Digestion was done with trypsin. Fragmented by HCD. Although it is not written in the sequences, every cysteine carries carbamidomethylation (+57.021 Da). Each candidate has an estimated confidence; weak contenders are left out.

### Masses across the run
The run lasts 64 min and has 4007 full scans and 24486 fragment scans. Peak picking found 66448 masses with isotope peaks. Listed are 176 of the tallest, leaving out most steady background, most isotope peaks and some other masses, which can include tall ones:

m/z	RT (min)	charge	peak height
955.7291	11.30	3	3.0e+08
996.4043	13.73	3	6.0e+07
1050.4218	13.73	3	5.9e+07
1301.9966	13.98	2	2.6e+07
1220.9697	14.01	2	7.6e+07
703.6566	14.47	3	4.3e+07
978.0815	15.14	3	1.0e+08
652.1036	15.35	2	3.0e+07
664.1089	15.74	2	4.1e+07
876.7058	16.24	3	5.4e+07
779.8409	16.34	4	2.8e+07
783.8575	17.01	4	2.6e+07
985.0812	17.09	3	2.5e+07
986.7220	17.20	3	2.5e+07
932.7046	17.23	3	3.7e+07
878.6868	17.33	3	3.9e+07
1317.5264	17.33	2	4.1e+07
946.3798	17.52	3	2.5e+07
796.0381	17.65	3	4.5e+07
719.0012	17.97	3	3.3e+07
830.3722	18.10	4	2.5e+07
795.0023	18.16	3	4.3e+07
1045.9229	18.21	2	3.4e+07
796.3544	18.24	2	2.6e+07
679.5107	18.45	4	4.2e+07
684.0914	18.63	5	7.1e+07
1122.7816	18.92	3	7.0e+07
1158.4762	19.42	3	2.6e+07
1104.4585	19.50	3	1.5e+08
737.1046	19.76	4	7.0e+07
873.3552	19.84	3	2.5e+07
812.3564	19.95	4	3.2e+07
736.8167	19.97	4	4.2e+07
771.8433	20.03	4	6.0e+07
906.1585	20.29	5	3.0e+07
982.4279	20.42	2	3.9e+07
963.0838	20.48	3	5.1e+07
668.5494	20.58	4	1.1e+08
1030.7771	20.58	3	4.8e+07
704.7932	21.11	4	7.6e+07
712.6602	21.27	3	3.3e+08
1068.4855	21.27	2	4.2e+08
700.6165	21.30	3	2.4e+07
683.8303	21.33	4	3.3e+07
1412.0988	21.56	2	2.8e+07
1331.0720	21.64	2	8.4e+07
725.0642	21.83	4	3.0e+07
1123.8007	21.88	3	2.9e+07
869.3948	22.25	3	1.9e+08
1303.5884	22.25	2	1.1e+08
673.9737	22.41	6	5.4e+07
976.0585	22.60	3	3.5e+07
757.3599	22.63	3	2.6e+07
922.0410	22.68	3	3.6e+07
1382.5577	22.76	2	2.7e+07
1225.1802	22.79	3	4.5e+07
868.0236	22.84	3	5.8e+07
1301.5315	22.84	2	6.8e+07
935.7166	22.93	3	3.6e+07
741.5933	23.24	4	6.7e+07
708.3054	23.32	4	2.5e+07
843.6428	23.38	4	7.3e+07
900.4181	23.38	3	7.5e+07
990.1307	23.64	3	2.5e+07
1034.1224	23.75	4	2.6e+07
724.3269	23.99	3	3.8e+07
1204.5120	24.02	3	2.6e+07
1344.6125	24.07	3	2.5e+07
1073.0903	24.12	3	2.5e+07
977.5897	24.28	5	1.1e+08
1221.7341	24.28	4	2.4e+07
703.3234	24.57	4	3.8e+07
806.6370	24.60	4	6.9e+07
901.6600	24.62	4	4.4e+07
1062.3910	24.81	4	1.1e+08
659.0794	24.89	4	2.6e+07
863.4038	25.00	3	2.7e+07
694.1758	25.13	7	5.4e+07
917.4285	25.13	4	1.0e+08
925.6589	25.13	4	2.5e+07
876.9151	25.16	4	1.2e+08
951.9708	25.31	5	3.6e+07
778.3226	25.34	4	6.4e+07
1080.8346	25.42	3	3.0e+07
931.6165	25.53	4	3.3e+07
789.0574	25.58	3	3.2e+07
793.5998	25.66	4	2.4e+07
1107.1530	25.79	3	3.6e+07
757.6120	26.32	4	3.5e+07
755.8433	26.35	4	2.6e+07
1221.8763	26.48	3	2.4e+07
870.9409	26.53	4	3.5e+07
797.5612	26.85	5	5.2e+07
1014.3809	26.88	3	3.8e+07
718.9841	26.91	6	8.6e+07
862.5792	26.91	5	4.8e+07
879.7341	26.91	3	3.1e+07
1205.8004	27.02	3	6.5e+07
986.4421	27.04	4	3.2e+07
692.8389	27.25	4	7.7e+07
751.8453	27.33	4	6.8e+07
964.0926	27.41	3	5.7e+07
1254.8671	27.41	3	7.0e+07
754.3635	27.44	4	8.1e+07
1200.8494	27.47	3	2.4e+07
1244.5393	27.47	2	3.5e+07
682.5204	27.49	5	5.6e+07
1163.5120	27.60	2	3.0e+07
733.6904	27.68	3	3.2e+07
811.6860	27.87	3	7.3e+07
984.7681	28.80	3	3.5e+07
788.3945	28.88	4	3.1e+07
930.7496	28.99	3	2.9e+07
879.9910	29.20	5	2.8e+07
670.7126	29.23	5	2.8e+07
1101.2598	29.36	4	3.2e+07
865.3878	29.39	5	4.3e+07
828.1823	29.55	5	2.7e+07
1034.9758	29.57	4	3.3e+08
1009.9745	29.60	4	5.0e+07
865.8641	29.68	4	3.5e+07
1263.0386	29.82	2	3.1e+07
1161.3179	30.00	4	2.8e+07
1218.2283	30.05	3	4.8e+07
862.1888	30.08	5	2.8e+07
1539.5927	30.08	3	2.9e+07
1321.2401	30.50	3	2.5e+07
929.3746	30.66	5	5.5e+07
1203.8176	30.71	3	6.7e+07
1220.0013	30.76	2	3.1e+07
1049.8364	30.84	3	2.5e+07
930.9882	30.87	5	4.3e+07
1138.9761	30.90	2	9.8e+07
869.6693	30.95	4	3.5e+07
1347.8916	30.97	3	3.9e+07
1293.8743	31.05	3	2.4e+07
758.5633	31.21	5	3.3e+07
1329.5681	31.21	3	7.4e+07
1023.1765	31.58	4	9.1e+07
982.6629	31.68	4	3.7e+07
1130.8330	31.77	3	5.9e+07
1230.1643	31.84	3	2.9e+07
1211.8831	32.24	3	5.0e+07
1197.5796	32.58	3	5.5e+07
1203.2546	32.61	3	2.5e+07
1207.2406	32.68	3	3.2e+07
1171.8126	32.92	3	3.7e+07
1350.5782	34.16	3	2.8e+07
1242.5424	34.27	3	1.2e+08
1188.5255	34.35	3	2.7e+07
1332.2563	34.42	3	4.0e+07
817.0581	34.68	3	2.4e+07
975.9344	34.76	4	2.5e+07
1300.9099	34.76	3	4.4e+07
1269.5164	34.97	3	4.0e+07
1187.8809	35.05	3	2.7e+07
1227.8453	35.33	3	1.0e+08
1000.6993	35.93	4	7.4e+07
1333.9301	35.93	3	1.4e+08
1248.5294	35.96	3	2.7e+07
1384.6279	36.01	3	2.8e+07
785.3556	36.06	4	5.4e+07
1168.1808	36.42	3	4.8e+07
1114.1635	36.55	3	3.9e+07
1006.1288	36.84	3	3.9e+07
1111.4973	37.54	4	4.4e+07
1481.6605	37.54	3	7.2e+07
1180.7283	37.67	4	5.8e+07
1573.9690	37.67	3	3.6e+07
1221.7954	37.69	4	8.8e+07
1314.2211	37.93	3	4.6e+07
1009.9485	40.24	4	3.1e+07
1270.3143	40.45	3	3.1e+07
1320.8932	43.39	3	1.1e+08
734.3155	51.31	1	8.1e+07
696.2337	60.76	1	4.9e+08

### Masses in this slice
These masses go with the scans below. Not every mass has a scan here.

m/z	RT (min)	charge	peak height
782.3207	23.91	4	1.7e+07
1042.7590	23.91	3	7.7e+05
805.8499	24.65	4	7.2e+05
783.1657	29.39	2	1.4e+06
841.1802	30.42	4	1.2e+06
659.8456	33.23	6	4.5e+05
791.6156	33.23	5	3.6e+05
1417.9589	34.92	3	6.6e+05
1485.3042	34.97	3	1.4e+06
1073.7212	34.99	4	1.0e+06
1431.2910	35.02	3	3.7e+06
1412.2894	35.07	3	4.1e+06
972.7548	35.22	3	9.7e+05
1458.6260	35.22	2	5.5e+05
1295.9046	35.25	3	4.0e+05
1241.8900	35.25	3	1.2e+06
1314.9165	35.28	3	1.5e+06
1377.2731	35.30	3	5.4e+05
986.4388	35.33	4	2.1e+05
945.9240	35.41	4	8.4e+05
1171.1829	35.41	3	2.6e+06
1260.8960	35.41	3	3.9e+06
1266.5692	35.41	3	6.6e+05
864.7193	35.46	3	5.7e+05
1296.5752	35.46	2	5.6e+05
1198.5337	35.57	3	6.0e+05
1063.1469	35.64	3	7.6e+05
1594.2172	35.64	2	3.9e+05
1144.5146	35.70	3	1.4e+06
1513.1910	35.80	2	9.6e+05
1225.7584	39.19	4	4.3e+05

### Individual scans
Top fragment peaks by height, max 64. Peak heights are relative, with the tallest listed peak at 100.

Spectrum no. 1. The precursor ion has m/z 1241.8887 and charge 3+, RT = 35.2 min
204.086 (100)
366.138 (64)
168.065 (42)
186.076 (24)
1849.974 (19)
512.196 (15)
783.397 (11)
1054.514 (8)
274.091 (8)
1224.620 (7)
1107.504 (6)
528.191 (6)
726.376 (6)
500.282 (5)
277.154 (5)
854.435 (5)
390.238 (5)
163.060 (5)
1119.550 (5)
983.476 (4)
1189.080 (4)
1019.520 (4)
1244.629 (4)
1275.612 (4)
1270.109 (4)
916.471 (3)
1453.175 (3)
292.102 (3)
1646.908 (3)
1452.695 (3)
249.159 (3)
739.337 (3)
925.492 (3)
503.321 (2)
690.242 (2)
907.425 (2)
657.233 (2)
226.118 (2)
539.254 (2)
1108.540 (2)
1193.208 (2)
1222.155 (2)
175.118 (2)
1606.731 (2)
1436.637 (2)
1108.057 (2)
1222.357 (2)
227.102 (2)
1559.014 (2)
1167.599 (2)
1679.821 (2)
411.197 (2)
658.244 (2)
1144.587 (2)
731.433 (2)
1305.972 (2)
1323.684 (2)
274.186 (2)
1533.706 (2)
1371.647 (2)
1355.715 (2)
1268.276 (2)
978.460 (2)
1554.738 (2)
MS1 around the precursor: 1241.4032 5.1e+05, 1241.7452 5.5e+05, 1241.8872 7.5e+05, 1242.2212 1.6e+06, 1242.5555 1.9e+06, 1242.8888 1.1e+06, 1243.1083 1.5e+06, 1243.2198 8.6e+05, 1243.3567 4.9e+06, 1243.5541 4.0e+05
Matched peaks:
m/z 204.09: oxonium HexNAc
m/z 366.14: oxonium HexHexNAc
m/z 168.07: oxonium HexNAc-2H2O
m/z 186.08: oxonium HexNAc-H2O
m/z 1849.97: Y1
m/z 512.20: oxonium HexHexNAcFuc
m/z 528.19: oxonium Hex2HexNAc
m/z 277.15: b2
m/z 390.24: b3
m/z 1189.08: Y4++
m/z 1270.11: Y5++
m/z 916.47: y9
m/z 1646.91: Y0
m/z 249.16: a2
m/z 925.49: Y1++
m/z 503.32: b4
m/z 1108.06: Y3++
m/z 1144.59: y11
m/z 731.43: b6
Rank 1: YIIILDPAISGNETK carrying about 2077 Da of N-glycan of unsettled composition
Confidence: good

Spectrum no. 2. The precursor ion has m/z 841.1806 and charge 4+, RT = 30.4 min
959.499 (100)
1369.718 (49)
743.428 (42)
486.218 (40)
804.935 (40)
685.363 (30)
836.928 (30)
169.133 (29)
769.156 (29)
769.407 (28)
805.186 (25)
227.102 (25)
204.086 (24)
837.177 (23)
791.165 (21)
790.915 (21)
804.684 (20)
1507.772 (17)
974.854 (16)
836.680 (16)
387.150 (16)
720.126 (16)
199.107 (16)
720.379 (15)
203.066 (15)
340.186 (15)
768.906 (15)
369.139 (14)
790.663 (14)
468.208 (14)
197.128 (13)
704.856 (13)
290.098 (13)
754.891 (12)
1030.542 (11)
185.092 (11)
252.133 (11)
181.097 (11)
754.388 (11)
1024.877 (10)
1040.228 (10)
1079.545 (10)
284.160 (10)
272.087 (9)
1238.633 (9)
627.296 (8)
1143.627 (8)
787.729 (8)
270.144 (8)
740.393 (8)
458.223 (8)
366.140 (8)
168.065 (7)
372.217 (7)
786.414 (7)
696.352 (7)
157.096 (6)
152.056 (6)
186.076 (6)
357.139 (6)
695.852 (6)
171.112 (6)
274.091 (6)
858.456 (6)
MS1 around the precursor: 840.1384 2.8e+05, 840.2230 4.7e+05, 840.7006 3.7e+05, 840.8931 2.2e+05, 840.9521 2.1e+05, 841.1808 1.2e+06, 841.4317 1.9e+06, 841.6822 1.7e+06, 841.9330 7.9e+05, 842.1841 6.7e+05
Matched peaks:
m/z 959.50: y8
m/z 1369.72: y12
m/z 743.43: y6
m/z 486.22: b5
m/z 685.36: y12++
m/z 836.93: precursor-NH3++++
m/z 169.13: int(PV-CO)
m/z 769.16: y31++++ iso1
m/z 769.41: y31++++ iso2
m/z 227.10: int(PE)
m/z 837.18: precursor-NH3++++ iso1
m/z 791.17: y32++++ iso2
m/z 790.92: y32++++ iso1
m/z 836.68: precursor-H2O++++
m/z 387.15: b4
m/z 199.11: int(PT)
m/z 203.07: b2
m/z 340.19: int(PEL)
m/z 768.91: y31++++
m/z 369.14: b4-H2O
m/z 790.66: y32++++
m/z 468.21: b5-H2O
m/z 197.13: int(PV)
m/z 290.10: b3
m/z 1030.54: y9
m/z 185.09: int(SP)
m/z 252.13: int(PTA-H2O)
m/z 181.10: int(PT-H2O)
m/z 1024.88: y31+++
m/z 284.16: int(SPV)
m/z 272.09: b3-H2O
m/z 627.30: int(PELATD)
m/z 1143.63: y10
m/z 270.14: int(PTA)
m/z 458.22: a5
m/z 372.22: y6++
m/z 157.10: int(SP-CO)
m/z 171.11: int(AV)
m/z 858.46: y7
Rank 1: SDSPVPTAPTSGGPKPSTASAVPELATDPELEKK
Confidence: good

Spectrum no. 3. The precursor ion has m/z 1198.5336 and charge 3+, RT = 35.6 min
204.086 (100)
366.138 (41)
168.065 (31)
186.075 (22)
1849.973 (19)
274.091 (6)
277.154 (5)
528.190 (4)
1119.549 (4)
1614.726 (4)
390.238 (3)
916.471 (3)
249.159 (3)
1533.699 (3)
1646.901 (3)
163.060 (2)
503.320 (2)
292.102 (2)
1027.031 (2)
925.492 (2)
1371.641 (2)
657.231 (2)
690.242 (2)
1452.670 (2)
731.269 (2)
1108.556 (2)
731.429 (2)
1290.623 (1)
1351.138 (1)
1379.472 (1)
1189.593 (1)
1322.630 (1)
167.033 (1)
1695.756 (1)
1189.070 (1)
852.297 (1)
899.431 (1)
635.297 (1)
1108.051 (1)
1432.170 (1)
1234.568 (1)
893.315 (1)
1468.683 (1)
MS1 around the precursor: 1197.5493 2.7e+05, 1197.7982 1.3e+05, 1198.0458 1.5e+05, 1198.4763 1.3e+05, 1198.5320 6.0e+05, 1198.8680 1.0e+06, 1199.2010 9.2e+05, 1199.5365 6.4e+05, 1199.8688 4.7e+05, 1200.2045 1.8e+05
Matched peaks:
m/z 204.09: oxonium HexNAc
m/z 366.14: oxonium HexHexNAc
m/z 168.07: oxonium HexNAc-2H2O
m/z 186.08: oxonium HexNAc-H2O
m/z 1849.97: Y1
m/z 277.15: b2
m/z 528.19: oxonium Hex2HexNAc
m/z 390.24: b3
m/z 916.47: y9
m/z 249.16: a2
m/z 1646.90: Y0
m/z 503.32: b4
m/z 1027.03: Y2++
m/z 925.49: Y1++
m/z 1108.56: Y3++ iso1
m/z 731.43: b6
m/z 1189.07: Y4++
m/z 635.30: y6
m/z 1108.05: Y3++
Rank 1: YIIILDPAISGNETK, glycosylated (about 1947 Da of glycan, composition uncertain)
Confidence: good

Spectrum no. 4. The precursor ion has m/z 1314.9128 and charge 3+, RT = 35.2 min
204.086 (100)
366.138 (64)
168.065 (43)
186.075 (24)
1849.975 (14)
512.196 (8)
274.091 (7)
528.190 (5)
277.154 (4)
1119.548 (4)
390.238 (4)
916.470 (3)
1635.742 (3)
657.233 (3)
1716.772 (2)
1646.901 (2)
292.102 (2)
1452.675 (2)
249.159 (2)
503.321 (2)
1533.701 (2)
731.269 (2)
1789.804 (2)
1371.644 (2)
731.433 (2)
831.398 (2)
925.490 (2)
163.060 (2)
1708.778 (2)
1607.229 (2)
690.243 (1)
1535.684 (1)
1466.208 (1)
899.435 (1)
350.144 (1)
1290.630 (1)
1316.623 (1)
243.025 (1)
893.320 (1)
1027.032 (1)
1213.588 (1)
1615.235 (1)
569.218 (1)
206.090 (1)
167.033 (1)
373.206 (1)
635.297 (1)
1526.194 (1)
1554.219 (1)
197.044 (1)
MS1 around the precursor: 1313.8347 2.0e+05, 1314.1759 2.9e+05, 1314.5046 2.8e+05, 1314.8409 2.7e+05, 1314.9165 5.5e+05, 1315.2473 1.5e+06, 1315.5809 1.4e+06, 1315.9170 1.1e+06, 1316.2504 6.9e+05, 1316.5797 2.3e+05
Matched peaks:
m/z 204.09: oxonium HexNAc
m/z 366.14: oxonium HexHexNAc
m/z 168.07: oxonium HexNAc-2H2O
m/z 186.08: oxonium HexNAc-H2O
m/z 1849.98: Y1
m/z 512.20: oxonium HexHexNAcFuc
m/z 528.19: oxonium Hex2HexNAc
m/z 277.15: b2
m/z 390.24: b3
m/z 916.47: y9
m/z 1646.90: Y0
m/z 249.16: a2
m/z 503.32: b4
m/z 731.43: b6
m/z 925.49: Y1++
m/z 899.44: y9-NH3
m/z 1027.03: Y2++
m/z 635.30: y6
Rank 1: YIIILDPAISGNETK with an N-glycan of about 2296 Da, composition not settled
Confidence: good

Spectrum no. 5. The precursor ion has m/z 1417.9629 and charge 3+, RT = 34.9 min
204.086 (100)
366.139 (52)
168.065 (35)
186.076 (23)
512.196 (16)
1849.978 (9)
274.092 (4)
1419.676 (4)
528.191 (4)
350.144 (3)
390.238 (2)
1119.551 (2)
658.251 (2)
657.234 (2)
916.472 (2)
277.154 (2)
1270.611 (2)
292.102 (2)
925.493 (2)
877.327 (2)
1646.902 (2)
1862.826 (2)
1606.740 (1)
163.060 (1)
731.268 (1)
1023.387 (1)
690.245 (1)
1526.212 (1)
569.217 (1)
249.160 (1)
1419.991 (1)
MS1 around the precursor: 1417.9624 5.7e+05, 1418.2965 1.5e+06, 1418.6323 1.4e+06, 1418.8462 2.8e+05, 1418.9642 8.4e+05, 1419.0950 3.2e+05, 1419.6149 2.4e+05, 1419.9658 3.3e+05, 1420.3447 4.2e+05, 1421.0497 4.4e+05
Matched peaks:
m/z 204.09: oxonium HexNAc
m/z 366.14: oxonium HexHexNAc
m/z 168.07: oxonium HexNAc-2H2O
m/z 186.08: oxonium HexNAc-H2O
m/z 512.20: oxonium HexHexNAcFuc
m/z 1849.98: Y1
m/z 528.19: oxonium Hex2HexNAc
m/z 390.24: b3
m/z 916.47: y9
m/z 277.15: b2
m/z 925.49: Y1++
m/z 1646.90: Y0
m/z 249.16: a2
Rank 1: YIIILDPAISGNETK, glycosylated (about 2604 Da of glycan, composition uncertain), taking the precursor as the M+1 isotope peak
Confidence: good

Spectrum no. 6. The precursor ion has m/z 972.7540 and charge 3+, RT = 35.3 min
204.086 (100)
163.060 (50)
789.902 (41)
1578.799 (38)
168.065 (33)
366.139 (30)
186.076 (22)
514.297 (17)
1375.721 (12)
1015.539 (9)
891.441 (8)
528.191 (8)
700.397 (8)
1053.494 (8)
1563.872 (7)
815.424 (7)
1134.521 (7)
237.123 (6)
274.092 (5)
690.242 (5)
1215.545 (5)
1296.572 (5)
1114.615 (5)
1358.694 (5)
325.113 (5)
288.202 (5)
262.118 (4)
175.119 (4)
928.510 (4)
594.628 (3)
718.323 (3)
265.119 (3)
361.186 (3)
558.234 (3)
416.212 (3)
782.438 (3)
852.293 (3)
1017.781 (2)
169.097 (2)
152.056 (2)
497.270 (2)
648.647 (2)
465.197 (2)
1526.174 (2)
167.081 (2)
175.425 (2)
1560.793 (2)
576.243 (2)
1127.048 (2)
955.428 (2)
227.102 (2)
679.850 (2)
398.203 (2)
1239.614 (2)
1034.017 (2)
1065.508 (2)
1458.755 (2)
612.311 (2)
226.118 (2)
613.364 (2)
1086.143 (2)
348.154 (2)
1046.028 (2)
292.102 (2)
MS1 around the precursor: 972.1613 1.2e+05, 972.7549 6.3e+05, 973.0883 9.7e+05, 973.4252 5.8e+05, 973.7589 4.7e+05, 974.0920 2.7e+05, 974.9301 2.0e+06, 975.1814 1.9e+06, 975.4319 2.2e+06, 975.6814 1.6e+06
Matched peaks:
m/z 204.09: oxonium HexNAc
m/z 789.90: Y1++
m/z 1578.80: Y1
m/z 168.07: oxonium HexNAc-2H2O
m/z 366.14: oxonium HexHexNAc
m/z 186.08: oxonium HexNAc-H2O
m/z 514.30: y4
m/z 1375.72: Y0
m/z 1015.54: y9
m/z 891.44: Y2++
m/z 528.19: oxonium Hex2HexNAc
m/z 700.40: y6
m/z 1053.49: Y4++
m/z 815.42: y7
m/z 1134.52: Y5++
m/z 1114.62: y10
m/z 288.20: y2
m/z 262.12: b2
m/z 175.12: y1
m/z 928.51: y8
m/z 594.63: Y2+++
m/z 361.19: b3
m/z 497.27: y4-NH3
m/z 648.65: Y3+++
m/z 227.10: int(PE)
m/z 613.36: y5
Rank 1: FNVSLDSVPELR, glycosylated (about 1541 Da of glycan, composition uncertain)
Confidence: good

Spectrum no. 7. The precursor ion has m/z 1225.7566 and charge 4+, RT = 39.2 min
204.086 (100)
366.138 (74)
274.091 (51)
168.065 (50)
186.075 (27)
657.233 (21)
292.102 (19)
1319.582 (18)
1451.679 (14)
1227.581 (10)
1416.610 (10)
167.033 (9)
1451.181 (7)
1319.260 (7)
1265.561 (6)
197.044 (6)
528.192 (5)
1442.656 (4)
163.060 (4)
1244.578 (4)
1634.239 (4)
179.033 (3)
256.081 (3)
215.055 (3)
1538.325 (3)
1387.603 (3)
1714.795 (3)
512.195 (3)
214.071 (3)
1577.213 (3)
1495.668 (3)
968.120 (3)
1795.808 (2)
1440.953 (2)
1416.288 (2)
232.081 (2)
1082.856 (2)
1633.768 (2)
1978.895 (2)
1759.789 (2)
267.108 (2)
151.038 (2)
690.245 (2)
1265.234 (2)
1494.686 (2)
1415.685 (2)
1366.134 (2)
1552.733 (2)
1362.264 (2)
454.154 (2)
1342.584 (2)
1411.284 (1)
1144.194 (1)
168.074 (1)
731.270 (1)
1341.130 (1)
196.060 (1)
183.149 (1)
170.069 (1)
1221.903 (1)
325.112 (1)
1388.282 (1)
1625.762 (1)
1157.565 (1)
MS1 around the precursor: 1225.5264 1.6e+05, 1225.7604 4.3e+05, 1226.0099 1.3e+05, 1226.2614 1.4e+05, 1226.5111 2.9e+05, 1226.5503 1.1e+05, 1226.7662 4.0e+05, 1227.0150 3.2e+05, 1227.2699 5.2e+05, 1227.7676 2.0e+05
Matched peaks: none
Rank 1: unassigned

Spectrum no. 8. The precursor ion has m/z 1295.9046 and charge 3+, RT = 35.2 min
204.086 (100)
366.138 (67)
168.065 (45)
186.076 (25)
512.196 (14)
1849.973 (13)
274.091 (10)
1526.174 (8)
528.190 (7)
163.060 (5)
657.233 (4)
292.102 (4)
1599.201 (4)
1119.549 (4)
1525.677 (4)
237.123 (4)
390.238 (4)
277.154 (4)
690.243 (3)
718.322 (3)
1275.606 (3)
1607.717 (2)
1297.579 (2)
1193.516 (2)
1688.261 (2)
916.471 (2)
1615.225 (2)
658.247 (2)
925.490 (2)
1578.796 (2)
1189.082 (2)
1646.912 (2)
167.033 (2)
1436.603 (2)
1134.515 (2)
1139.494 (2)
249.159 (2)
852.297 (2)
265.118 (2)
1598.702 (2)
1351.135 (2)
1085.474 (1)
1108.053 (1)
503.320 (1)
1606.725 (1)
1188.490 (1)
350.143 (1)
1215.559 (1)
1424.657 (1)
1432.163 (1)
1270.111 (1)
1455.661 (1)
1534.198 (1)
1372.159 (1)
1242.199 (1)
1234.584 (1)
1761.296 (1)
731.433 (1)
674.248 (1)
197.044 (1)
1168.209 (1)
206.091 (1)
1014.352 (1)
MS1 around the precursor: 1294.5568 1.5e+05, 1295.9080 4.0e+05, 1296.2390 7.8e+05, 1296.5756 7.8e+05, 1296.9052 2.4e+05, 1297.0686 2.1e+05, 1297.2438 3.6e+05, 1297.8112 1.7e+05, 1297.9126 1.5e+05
Matched peaks:
m/z 204.09: oxonium HexNAc
m/z 366.14: oxonium HexHexNAc
m/z 168.07: oxonium HexNAc-2H2O
m/z 186.08: oxonium HexNAc-H2O
m/z 512.20: oxonium HexHexNAcFuc
m/z 1849.97: Y1
m/z 528.19: oxonium Hex2HexNAc
m/z 237.12: y4-H2O++
m/z 390.24: b3
m/z 277.15: b2
m/z 916.47: y9
m/z 925.49: Y1++
m/z 1189.08: Y4++
m/z 249.16: a2
m/z 1108.05: Y3++
m/z 503.32: b4
m/z 1270.11: Y5++
m/z 731.43: b6
Rank 1: YIIILDPAISGNETK plus an N-glycan near 2239 Da; its composition is open
Confidence: good

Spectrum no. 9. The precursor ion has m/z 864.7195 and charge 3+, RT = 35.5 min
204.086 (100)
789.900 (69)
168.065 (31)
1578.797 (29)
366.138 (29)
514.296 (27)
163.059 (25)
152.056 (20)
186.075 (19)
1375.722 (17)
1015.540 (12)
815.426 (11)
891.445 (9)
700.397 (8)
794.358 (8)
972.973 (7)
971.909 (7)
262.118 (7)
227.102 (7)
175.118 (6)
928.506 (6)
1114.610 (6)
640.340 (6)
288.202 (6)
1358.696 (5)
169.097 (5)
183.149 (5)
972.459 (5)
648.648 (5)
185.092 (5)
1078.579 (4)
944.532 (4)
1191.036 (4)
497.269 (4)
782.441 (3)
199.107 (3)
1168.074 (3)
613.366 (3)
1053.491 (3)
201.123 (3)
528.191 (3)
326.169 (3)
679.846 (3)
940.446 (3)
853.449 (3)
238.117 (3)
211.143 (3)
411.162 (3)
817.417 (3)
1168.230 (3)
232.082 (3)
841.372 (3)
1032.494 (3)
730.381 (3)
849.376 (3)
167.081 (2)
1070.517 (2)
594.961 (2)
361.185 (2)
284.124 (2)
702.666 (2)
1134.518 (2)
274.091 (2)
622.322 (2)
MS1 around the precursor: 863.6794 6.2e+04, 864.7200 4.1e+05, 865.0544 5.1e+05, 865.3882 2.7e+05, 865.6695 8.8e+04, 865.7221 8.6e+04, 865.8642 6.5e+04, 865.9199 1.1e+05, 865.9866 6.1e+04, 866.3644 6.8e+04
Matched peaks:
m/z 204.09: oxonium HexNAc
m/z 789.90: Y1++
m/z 168.07: oxonium HexNAc-2H2O
m/z 1578.80: Y1
m/z 366.14: oxonium HexHexNAc
m/z 514.30: y4
m/z 186.08: oxonium HexNAc-H2O
m/z 1375.72: Y0
m/z 1015.54: y9
m/z 815.43: y7
m/z 891.45: Y2++
m/z 700.40: y6
m/z 262.12: b2
m/z 227.10: int(PE)
m/z 175.12: y1
m/z 928.51: y8
m/z 1114.61: y10
m/z 288.20: y2
m/z 972.46: Y3++
m/z 648.65: Y3+++
m/z 497.27: y4-NH3
m/z 199.11: int(PE-CO)
m/z 613.37: y5
m/z 1053.49: Y4++
m/z 201.12: int(SL)
m/z 528.19: oxonium Hex2HexNAc
m/z 326.17: int(VPE)
m/z 1070.52: b10-H2O
m/z 361.19: b3
m/z 702.67: Y4+++
m/z 1134.52: Y5++
Rank 1: FN(+1216.42)VSLDSVPELR
Confidence: good

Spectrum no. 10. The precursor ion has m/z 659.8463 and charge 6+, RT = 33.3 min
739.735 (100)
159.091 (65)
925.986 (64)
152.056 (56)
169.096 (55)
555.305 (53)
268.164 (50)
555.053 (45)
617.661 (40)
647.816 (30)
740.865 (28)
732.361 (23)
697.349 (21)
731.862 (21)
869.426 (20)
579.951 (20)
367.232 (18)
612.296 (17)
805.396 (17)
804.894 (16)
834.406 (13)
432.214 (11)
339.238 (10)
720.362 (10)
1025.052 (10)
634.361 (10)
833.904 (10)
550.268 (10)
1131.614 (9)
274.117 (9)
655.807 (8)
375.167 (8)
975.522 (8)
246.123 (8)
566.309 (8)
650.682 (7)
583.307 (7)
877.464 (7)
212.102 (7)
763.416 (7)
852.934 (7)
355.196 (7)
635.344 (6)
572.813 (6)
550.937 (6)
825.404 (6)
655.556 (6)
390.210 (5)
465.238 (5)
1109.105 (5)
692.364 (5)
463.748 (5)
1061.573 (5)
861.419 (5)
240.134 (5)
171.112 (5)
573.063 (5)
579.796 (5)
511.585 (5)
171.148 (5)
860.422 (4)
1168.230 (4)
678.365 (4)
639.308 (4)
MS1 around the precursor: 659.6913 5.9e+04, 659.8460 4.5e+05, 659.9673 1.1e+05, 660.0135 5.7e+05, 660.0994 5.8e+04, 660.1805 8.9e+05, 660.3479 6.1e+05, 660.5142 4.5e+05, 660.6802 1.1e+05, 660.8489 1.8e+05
Matched peaks:
m/z 739.74: y21+++
m/z 159.09: Imm-W
m/z 925.99: y17++
m/z 169.10: int(AP)
m/z 268.16: int(PAV)
m/z 617.66: y17+++
m/z 647.82: b12++
m/z 740.87: b14++
m/z 732.36: b14-NH3++
m/z 697.35: b13++
m/z 731.86: b14-H2O++
m/z 869.43: b16++
m/z 579.95: b16+++
m/z 367.23: int(PAVV)
m/z 612.30: b11++
m/z 834.41: b15++ iso1
m/z 432.21: b12+++
m/z 1025.05: y19++
m/z 634.36: y5
m/z 833.90: b15++
m/z 1131.61: y10
m/z 274.12: int(SW)
m/z 375.17: int(PNY)
m/z 975.52: y18++
m/z 246.12: int(SW-CO)
m/z 566.31: y10++
m/z 650.68: y18+++
m/z 583.31: int(PGSLID)
m/z 877.46: y16++
m/z 212.10: int(PN)
m/z 763.42: y22+++
m/z 355.20: int(PGSL)
m/z 825.40: b15-NH3++
m/z 390.21: b7++
m/z 465.24: b13+++
m/z 1109.11: y21++
m/z 240.13: int(APA)
m/z 171.11: int(IG)
m/z 860.42: b16-H2O++
m/z 678.37: b6
m/z 639.31: b12-NH3++
Rank 1: KINNAHTIGCNAVSWAPAVVPGSLIDHPSGQKPNYIK
Confidence: good

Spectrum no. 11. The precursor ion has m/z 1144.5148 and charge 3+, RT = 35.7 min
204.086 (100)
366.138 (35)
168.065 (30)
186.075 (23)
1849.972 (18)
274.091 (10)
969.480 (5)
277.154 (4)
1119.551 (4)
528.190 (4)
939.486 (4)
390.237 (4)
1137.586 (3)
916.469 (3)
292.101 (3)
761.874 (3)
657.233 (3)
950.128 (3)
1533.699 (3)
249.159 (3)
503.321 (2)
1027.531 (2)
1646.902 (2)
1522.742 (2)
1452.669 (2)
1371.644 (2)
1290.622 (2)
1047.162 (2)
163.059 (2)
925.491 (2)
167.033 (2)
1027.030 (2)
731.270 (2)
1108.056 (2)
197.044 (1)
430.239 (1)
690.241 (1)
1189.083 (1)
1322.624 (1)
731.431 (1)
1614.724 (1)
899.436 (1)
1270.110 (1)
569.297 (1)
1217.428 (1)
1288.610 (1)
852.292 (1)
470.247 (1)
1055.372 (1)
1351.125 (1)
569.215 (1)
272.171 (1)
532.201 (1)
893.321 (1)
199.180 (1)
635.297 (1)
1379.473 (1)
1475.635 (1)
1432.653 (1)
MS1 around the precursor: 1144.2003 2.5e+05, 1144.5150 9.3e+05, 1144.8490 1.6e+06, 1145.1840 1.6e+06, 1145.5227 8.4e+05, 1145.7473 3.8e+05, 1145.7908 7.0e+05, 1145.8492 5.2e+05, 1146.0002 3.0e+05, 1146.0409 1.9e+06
Matched peaks:
m/z 204.09: oxonium HexNAc
m/z 366.14: oxonium HexHexNAc
m/z 168.07: oxonium HexNAc-2H2O
m/z 186.08: oxonium HexNAc-H2O
m/z 1849.97: Y1
m/z 277.15: b2
m/z 528.19: oxonium Hex2HexNAc
m/z 390.24: b3
m/z 916.47: y9
m/z 249.16: a2
m/z 503.32: b4
m/z 1027.53: Y2++ iso1
m/z 1646.90: Y0
m/z 925.49: Y1++
m/z 1027.03: Y2++
m/z 1108.06: Y3++
m/z 1189.08: Y4++
m/z 731.43: b6
m/z 899.44: y9-NH3
m/z 1270.11: Y5++
m/z 635.30: y6
Rank 1: YIIILDPAISGNETK carrying about 1785 Da of N-glycan of unsettled composition
Confidence: good

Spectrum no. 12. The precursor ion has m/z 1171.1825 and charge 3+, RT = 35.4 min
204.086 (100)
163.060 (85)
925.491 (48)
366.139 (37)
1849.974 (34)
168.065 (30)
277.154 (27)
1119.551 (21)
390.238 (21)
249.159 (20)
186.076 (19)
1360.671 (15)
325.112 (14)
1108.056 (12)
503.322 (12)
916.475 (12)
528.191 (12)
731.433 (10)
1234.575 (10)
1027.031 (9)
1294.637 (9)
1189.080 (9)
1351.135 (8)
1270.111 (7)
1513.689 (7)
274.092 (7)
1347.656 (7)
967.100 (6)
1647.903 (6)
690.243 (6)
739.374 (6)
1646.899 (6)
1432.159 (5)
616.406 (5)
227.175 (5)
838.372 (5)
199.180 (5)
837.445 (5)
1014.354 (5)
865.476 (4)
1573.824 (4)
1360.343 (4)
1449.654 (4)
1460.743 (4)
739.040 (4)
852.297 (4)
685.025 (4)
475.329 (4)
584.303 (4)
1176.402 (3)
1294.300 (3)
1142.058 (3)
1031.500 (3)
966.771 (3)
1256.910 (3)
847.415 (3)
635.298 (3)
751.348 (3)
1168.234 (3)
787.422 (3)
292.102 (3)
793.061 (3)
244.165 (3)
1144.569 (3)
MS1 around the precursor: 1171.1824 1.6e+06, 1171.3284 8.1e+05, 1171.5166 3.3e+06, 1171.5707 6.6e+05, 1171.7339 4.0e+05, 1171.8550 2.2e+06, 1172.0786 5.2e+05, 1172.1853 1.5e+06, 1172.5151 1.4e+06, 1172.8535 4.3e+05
Matched peaks:
m/z 204.09: oxonium HexNAc
m/z 925.49: Y1++
m/z 366.14: oxonium HexHexNAc
m/z 1849.97: Y1
m/z 168.07: oxonium HexNAc-2H2O
m/z 277.15: b2
m/z 390.24: b3
m/z 249.16: a2
m/z 186.08: oxonium HexNAc-H2O
m/z 1108.06: Y3++
m/z 503.32: b4
m/z 916.48: y9
m/z 528.19: oxonium Hex2HexNAc
m/z 731.43: b6
m/z 1027.03: Y2++
m/z 1189.08: Y4++
m/z 1270.11: Y5++
m/z 1647.90: Y0 iso1
m/z 739.37: Y3+++ iso1
m/z 1646.90: Y0
m/z 616.41: b5
m/z 227.18: int(II)
m/z 199.18: int(II-CO)
m/z 739.04: Y3+++
m/z 685.03: Y2+++
m/z 475.33: a4
m/z 1031.50: y10
m/z 635.30: y6
m/z 793.06: Y4+++
Rank 1: YIIILDPAISGNETK plus an N-glycan near 1865 Da; its composition is open
Confidence: good

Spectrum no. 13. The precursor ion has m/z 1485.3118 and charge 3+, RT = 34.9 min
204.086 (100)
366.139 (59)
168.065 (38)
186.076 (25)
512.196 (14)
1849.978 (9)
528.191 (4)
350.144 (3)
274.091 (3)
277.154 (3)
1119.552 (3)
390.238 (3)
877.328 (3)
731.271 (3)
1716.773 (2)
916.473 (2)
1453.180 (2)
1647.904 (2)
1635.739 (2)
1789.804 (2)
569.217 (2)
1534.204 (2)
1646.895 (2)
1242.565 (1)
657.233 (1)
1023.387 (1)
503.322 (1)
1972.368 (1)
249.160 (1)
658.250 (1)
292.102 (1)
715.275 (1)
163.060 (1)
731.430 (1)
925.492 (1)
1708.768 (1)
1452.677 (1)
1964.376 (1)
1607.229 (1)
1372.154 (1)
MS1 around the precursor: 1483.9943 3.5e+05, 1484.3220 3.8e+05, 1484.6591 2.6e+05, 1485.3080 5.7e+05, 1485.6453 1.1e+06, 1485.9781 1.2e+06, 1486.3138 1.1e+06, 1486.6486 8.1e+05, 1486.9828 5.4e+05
Matched peaks:
m/z 204.09: oxonium HexNAc
m/z 366.14: oxonium HexHexNAc
m/z 168.07: oxonium HexNAc-2H2O
m/z 186.08: oxonium HexNAc-H2O
m/z 512.20: oxonium HexHexNAcFuc
m/z 1849.98: Y1
m/z 528.19: oxonium Hex2HexNAc
m/z 277.15: b2
m/z 390.24: b3
m/z 916.47: y9
m/z 1647.90: Y0 iso1
m/z 1646.90: Y0
m/z 503.32: b4
m/z 249.16: a2
m/z 731.43: b6
m/z 925.49: Y1++
Rank 1: YIIILDPAISGNETK plus an N-glycan near 2807 Da; its composition is open
Confidence: good

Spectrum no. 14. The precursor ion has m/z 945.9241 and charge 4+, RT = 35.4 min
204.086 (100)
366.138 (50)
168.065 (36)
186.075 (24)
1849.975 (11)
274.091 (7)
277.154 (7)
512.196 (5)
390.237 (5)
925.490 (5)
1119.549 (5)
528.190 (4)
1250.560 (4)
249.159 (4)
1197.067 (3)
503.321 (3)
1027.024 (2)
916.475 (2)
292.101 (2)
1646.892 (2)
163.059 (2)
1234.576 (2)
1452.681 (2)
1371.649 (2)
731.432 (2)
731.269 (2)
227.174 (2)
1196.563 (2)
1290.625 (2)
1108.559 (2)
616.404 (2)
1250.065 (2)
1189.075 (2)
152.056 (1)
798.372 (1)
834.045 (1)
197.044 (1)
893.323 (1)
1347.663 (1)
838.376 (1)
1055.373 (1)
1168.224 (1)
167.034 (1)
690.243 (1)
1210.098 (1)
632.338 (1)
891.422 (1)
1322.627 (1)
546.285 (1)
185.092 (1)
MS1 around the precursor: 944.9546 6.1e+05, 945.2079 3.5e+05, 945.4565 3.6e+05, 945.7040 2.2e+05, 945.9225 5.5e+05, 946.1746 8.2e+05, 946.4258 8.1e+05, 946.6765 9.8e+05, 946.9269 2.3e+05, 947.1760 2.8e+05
Matched peaks:
m/z 204.09: oxonium HexNAc
m/z 366.14: oxonium HexHexNAc
m/z 168.07: oxonium HexNAc-2H2O
m/z 186.08: oxonium HexNAc-H2O
m/z 1849.98: Y1
m/z 277.15: b2
m/z 512.20: oxonium HexHexNAcFuc
m/z 390.24: b3
m/z 925.49: Y1++
m/z 528.19: oxonium Hex2HexNAc
m/z 249.16: a2
m/z 503.32: b4
m/z 1027.02: Y2++
m/z 916.48: y9
m/z 1646.89: Y0
m/z 731.43: b6
m/z 227.17: int(II)
m/z 616.40: b5
m/z 1189.08: Y4++
Rank 1: YIIILDPAISGNETK, glycosylated (about 2134 Da of glycan, composition uncertain)
Confidence: good

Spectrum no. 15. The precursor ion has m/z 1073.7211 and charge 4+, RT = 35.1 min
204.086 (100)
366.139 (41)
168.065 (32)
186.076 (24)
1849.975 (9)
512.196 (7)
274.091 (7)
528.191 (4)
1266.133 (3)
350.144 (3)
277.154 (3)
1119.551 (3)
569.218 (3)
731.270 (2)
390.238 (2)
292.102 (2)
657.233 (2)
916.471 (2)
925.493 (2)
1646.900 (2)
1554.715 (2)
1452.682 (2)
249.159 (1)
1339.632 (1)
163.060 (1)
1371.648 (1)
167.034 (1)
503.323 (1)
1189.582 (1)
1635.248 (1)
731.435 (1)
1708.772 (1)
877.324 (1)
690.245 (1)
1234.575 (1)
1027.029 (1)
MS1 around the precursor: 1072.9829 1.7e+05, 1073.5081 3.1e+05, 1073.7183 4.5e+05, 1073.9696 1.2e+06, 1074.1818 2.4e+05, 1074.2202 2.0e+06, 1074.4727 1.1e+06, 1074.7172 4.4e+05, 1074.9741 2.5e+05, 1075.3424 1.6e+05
Matched peaks:
m/z 204.09: oxonium HexNAc
m/z 366.14: oxonium HexHexNAc
m/z 168.07: oxonium HexNAc-2H2O
m/z 186.08: oxonium HexNAc-H2O
m/z 1849.98: Y1
m/z 512.20: oxonium HexHexNAcFuc
m/z 528.19: oxonium Hex2HexNAc
m/z 277.15: b2
m/z 390.24: b3
m/z 916.47: y9
m/z 925.49: Y1++
m/z 1646.90: Y0
m/z 249.16: a2
m/z 503.32: b4
m/z 731.44: b6
m/z 1027.03: Y2++
Rank 1: YIIILDPAISGNETK carrying about 2645 Da of N-glycan of unsettled composition
Confidence: good

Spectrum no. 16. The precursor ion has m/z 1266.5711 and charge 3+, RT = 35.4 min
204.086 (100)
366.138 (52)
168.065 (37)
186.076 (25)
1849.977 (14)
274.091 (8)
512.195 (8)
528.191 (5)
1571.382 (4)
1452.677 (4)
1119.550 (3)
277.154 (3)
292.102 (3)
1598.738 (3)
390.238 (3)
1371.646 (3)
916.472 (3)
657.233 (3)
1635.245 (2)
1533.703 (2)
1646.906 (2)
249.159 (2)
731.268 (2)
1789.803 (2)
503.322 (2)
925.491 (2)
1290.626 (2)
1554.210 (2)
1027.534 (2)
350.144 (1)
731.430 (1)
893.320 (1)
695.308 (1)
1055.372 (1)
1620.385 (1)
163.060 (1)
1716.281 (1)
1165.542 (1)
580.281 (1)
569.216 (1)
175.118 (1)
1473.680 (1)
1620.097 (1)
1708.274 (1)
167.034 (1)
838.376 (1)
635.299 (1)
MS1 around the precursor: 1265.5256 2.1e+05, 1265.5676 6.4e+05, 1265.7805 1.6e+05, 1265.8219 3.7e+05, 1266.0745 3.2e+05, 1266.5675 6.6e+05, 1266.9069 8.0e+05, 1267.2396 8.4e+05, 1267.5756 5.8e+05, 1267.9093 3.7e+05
Matched peaks:
m/z 204.09: oxonium HexNAc
m/z 366.14: oxonium HexHexNAc
m/z 168.07: oxonium HexNAc-2H2O
m/z 186.08: oxonium HexNAc-H2O
m/z 1849.98: Y1
m/z 528.19: oxonium Hex2HexNAc
m/z 277.15: b2
m/z 390.24: b3
m/z 916.47: y9
m/z 1646.91: Y0
m/z 249.16: a2
m/z 503.32: b4
m/z 925.49: Y1++
m/z 731.43: b6
m/z 635.30: y6
Rank 1: YIIILDPAISGNETK carrying about 2150 Da of N-glycan of unsettled composition, taking the precursor as the M+1 isotope peak
Confidence: good

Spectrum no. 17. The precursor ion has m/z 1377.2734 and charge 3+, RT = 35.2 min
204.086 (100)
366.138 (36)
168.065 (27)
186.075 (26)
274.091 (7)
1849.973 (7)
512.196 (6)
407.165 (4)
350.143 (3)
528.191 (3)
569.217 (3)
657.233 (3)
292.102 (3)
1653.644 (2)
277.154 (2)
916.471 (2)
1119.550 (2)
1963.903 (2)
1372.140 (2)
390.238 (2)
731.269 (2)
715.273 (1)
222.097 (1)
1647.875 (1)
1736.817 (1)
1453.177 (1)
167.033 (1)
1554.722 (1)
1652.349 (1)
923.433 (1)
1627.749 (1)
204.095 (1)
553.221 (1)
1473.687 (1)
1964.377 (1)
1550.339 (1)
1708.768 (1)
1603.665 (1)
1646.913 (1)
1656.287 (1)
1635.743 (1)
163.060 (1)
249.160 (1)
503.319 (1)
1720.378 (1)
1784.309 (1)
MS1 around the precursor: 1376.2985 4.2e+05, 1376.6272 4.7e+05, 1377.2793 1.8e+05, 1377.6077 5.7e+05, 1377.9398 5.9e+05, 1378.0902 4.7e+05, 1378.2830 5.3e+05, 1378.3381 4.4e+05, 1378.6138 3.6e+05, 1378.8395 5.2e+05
Matched peaks:
m/z 204.09: oxonium HexNAc
m/z 366.14: oxonium HexHexNAc
m/z 168.07: oxonium HexNAc-2H2O
m/z 186.08: oxonium HexNAc-H2O
m/z 1849.97: Y1
m/z 512.20: oxonium HexHexNAcFuc
m/z 528.19: oxonium Hex2HexNAc
m/z 277.15: b2
m/z 916.47: y9
m/z 390.24: b3
m/z 1646.91: Y0
m/z 249.16: a2
m/z 503.32: b4
Rank 1: YIIILDPAISGNETK carrying about 2483 Da of N-glycan of unsettled composition
Confidence: good

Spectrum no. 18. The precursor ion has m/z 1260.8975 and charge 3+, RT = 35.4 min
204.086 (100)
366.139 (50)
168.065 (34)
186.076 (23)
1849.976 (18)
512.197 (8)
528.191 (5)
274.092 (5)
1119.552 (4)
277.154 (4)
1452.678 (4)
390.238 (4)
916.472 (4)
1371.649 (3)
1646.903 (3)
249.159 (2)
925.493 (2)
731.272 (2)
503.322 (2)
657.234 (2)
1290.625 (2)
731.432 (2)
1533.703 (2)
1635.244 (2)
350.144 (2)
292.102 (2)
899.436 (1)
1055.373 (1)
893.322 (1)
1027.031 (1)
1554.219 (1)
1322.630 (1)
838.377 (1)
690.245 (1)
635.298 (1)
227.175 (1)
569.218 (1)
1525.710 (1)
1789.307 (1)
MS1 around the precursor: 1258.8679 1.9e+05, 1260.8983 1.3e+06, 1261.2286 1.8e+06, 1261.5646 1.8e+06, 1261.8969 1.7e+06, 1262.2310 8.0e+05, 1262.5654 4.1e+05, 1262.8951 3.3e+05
Matched peaks:
m/z 204.09: oxonium HexNAc
m/z 366.14: oxonium HexHexNAc
m/z 168.07: oxonium HexNAc-2H2O
m/z 186.08: oxonium HexNAc-H2O
m/z 1849.98: Y1
m/z 512.20: oxonium HexHexNAcFuc
m/z 528.19: oxonium Hex2HexNAc
m/z 277.15: b2
m/z 390.24: b3
m/z 916.47: y9
m/z 1646.90: Y0
m/z 249.16: a2
m/z 925.49: Y1++
m/z 503.32: b4
m/z 731.43: b6
m/z 1027.03: Y2++
m/z 635.30: y6
m/z 227.18: int(II)
Rank 1: YIIILDPAISGNETK with an N-glycan of about 2134 Da, composition not settled
Confidence: good

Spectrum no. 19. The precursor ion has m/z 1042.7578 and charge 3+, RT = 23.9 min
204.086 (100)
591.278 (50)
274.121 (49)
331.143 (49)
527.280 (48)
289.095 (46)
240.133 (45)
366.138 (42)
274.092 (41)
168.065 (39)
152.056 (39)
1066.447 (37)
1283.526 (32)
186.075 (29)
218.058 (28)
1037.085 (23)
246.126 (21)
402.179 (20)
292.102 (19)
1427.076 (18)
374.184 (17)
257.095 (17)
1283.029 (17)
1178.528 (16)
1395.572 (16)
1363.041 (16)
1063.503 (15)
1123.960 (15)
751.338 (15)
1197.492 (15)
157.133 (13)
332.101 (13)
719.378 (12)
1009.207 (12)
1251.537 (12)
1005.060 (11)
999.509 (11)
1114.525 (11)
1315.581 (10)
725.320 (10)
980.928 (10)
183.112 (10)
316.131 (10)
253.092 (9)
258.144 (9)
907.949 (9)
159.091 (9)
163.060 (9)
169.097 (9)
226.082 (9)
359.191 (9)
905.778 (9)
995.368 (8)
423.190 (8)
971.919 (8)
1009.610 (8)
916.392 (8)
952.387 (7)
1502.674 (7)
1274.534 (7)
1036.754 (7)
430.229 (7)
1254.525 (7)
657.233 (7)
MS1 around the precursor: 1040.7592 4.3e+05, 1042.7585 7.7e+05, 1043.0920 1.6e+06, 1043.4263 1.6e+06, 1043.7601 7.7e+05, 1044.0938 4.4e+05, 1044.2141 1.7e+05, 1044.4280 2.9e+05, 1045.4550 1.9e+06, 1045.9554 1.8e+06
Matched peaks:
m/z 591.28: y5
m/z 274.12: b2
m/z 331.14: b3
m/z 527.28: y5-CH4SO
m/z 289.10: int(CGA)
m/z 1066.45: y18++
m/z 1283.53: y22++ iso1
m/z 1037.09: precursor-NH3+++
m/z 246.13: a2
m/z 402.18: b4
m/z 1427.08: y25++
m/z 374.18: a4
m/z 1283.03: y22++
m/z 1178.53: y10
m/z 1363.04: y23++
m/z 1063.50: y9
m/z 1123.96: y19++
m/z 751.34: y12++
m/z 1197.49: y20++
m/z 332.10: int(CGN)
m/z 719.38: y6
m/z 1005.06: y26+++
m/z 999.51: y9-CH4SO
m/z 1114.53: y10-CH4SO
m/z 1315.58: y11
m/z 316.13: int(PAM(+15.99))
m/z 258.14: y2-H2O
m/z 159.09: Imm-W
m/z 359.19: y3-CH4SO
m/z 995.37: b9
m/z 423.19: y3
m/z 971.92: y16-NH3++
m/z 916.39: y15++
m/z 1036.75: precursor-H2O+++
m/z 430.23: y4-CH4SO
m/z 1254.53: y21++
Rank 1: LCGACGNFDGDQTNDWHDSQEKPAM(+15.99)EK
Confidence: firm

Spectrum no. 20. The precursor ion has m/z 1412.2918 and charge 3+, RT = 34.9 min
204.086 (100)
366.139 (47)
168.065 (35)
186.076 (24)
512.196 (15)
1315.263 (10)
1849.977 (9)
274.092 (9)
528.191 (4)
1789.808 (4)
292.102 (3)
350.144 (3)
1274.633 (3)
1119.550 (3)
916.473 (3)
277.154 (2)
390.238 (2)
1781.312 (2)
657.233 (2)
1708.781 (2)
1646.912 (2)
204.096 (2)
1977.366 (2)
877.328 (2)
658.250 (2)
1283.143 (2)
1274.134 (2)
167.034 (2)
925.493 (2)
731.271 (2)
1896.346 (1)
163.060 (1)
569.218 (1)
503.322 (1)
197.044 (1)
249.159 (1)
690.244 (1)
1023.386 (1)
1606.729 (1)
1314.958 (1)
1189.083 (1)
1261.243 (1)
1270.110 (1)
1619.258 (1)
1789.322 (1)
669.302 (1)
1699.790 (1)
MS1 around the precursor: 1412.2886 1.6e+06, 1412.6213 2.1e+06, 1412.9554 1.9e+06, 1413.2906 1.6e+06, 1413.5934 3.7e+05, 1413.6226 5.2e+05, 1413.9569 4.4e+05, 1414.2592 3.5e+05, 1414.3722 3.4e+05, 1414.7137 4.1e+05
Matched peaks:
m/z 204.09: oxonium HexNAc
m/z 366.14: oxonium HexHexNAc
m/z 168.07: oxonium HexNAc-2H2O
m/z 186.08: oxonium HexNAc-H2O
m/z 512.20: oxonium HexHexNAcFuc
m/z 1849.98: Y1
m/z 528.19: oxonium Hex2HexNAc
m/z 916.47: y9
m/z 277.15: b2
m/z 390.24: b3
m/z 1646.91: Y0
m/z 925.49: Y1++
m/z 503.32: b4
m/z 249.16: a2
m/z 1189.08: Y4++
m/z 1270.11: Y5++
Rank 1: YIIILDPAISGNETK plus an N-glycan near 2588 Da; its composition is open
Confidence: good

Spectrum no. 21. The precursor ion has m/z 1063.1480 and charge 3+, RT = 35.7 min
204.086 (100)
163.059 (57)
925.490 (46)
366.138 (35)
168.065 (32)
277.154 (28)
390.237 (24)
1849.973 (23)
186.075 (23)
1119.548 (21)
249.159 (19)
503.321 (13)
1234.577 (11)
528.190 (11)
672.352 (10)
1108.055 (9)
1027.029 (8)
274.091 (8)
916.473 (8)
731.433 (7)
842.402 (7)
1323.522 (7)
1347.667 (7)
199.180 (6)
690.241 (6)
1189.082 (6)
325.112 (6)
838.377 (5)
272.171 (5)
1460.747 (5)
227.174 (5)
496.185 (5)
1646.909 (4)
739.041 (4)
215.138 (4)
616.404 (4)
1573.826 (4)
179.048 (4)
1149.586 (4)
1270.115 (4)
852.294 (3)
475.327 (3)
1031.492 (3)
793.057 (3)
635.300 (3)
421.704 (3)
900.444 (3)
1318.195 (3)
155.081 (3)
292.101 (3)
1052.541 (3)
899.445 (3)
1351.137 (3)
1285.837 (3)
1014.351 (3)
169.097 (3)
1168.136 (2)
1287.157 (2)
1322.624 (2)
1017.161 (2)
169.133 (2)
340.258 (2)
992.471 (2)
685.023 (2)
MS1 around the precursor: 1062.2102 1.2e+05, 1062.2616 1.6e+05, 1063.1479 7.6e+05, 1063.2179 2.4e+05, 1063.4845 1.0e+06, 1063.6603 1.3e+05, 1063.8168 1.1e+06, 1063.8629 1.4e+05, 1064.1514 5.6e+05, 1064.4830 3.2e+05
Matched peaks:
m/z 204.09: oxonium HexNAc
m/z 925.49: Y1++
m/z 366.14: oxonium HexHexNAc
m/z 168.07: oxonium HexNAc-2H2O
m/z 277.15: b2
m/z 390.24: b3
m/z 1849.97: Y1
m/z 186.08: oxonium HexNAc-H2O
m/z 249.16: a2
m/z 503.32: b4
m/z 528.19: oxonium Hex2HexNAc
m/z 1108.06: Y3++
m/z 1027.03: Y2++
m/z 916.47: y9
m/z 731.43: b6
m/z 199.18: int(II-CO)
m/z 1189.08: Y4++
m/z 227.17: int(II)
m/z 1646.91: Y0
m/z 739.04: Y3+++
m/z 616.40: b5
m/z 1270.12: Y5++
m/z 475.33: a4
m/z 1031.49: y10
m/z 793.06: Y4+++
m/z 635.30: y6
m/z 900.44: y9-NH3 iso1
m/z 899.45: y9-NH3
m/z 169.10: int(PA)
m/z 340.26: int(III)
m/z 685.02: Y2+++
Rank 1: YIIILDPAISGNETK, glycosylated (about 1541 Da of glycan, composition uncertain)
Confidence: good

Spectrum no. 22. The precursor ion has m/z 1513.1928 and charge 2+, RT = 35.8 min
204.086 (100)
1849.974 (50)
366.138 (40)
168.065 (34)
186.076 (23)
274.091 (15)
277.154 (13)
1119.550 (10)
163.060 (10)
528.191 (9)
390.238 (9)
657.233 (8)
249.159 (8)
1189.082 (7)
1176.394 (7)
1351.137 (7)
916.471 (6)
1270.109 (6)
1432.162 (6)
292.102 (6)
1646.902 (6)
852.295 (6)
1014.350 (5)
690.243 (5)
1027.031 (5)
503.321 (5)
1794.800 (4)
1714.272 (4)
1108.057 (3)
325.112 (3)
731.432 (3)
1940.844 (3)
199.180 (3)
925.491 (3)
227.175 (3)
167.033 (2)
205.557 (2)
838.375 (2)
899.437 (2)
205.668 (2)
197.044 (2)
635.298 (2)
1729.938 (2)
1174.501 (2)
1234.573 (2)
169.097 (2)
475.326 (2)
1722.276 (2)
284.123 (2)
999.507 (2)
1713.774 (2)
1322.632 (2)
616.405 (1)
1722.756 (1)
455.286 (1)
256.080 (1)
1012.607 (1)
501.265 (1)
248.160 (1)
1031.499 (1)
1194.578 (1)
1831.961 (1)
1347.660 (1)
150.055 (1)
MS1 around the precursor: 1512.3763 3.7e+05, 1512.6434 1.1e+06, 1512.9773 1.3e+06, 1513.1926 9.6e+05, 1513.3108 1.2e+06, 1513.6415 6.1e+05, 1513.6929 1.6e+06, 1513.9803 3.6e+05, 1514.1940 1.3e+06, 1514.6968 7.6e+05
Matched peaks:
m/z 204.09: oxonium HexNAc
m/z 1849.97: Y1
m/z 366.14: oxonium HexHexNAc
m/z 168.07: oxonium HexNAc-2H2O
m/z 186.08: oxonium HexNAc-H2O
m/z 277.15: b2
m/z 528.19: oxonium Hex2HexNAc
m/z 390.24: b3
m/z 249.16: a2
m/z 1189.08: Y4++
m/z 916.47: y9
m/z 1270.11: Y5++
m/z 1646.90: Y0
m/z 1027.03: Y2++
m/z 503.32: b4
m/z 1108.06: Y3++
m/z 731.43: b6
m/z 199.18: int(II-CO)
m/z 925.49: Y1++
m/z 227.18: int(II)
m/z 899.44: y9-NH3
m/z 635.30: y6
m/z 169.10: int(PA)
m/z 475.33: a4
m/z 284.12: int(DPA)
m/z 616.41: b5
m/z 455.29: int(IILD)
m/z 1012.61: b9
m/z 248.16: y2
m/z 1031.50: y10
Rank 1: YIIILDPAISGNETK carrying about 1378 Da of N-glycan of unsettled composition
Confidence: good

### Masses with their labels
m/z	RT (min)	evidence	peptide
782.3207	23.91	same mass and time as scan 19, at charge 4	LCGACGNFDGDQTNDWHDSQEKPAM(+15.99)EK
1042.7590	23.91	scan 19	LCGACGNFDGDQTNDWHDSQEKPAM(+15.99)EK
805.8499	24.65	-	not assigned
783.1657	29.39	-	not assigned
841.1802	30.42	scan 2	SDSPVPTAPTSGGPKPSTASAVPELATDPELEKK
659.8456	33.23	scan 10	KINNAHTIGCNAVSWAPAVVPGSLIDHPSGQKPNYIK
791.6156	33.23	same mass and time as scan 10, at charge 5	KINNAHTIGCNAVSWAPAVVPGSLIDHPSGQKPNYIK
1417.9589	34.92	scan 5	YIIILDPAISGNETK carrying about 2604 Da of N-glycan of unsettled composition, taking the precursor as the M+1 isotope peak
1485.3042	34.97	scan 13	YIIILDPAISGNETK with an N-glycan of about 2807 Da, composition not settled
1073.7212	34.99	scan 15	YIIILDPAISGNETK, glycosylated (about 2645 Da of glycan, composition uncertain)
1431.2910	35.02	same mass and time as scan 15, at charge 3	YIIILDPAISGNETK with an N-glycan of about 2645 Da, composition not settled
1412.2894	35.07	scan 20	YIIILDPAISGNETK carrying about 2588 Da of N-glycan of unsettled composition
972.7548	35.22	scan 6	FNVSLDSVPELR plus an N-glycan near 1541 Da; its composition is open
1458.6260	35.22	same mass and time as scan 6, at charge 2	FNVSLDSVPELR carrying about 1541 Da of N-glycan of unsettled composition
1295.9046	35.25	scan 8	YIIILDPAISGNETK plus an N-glycan near 2239 Da; its composition is open
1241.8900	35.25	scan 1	YIIILDPAISGNETK carrying about 2077 Da of N-glycan of unsettled composition
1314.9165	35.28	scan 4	YIIILDPAISGNETK with an N-glycan of about 2296 Da, composition not settled
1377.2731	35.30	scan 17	YIIILDPAISGNETK with an N-glycan of about 2483 Da, composition not settled
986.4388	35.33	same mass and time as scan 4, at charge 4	YIIILDPAISGNETK with an N-glycan of about 2296 Da, composition not settled
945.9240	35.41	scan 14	YIIILDPAISGNETK carrying about 2134 Da of N-glycan of unsettled composition
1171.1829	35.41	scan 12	YIIILDPAISGNETK with an N-glycan of about 1865 Da, composition not settled
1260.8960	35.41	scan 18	YIIILDPAISGNETK carrying about 2134 Da of N-glycan of unsettled composition
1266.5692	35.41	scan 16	YIIILDPAISGNETK plus an N-glycan near 2150 Da; its composition is open, taking the precursor as the M+1 isotope peak
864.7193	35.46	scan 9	FN(+1216.42)VSLDSVPELR
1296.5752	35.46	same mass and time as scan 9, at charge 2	FN(+1216.42)VSLDSVPELR
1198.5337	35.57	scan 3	YIIILDPAISGNETK carrying about 1947 Da of N-glycan of unsettled composition
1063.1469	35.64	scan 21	YIIILDPAISGNETK with an N-glycan of about 1541 Da, composition not settled
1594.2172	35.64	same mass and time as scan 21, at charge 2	YIIILDPAISGNETK with an N-glycan of about 1541 Da, composition not settled
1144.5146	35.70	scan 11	YIIILDPAISGNETK carrying about 1785 Da of N-glycan of unsettled composition
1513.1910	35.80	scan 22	YIIILDPAISGNETK plus an N-glycan near 1378 Da; its composition is open
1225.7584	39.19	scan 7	not assigned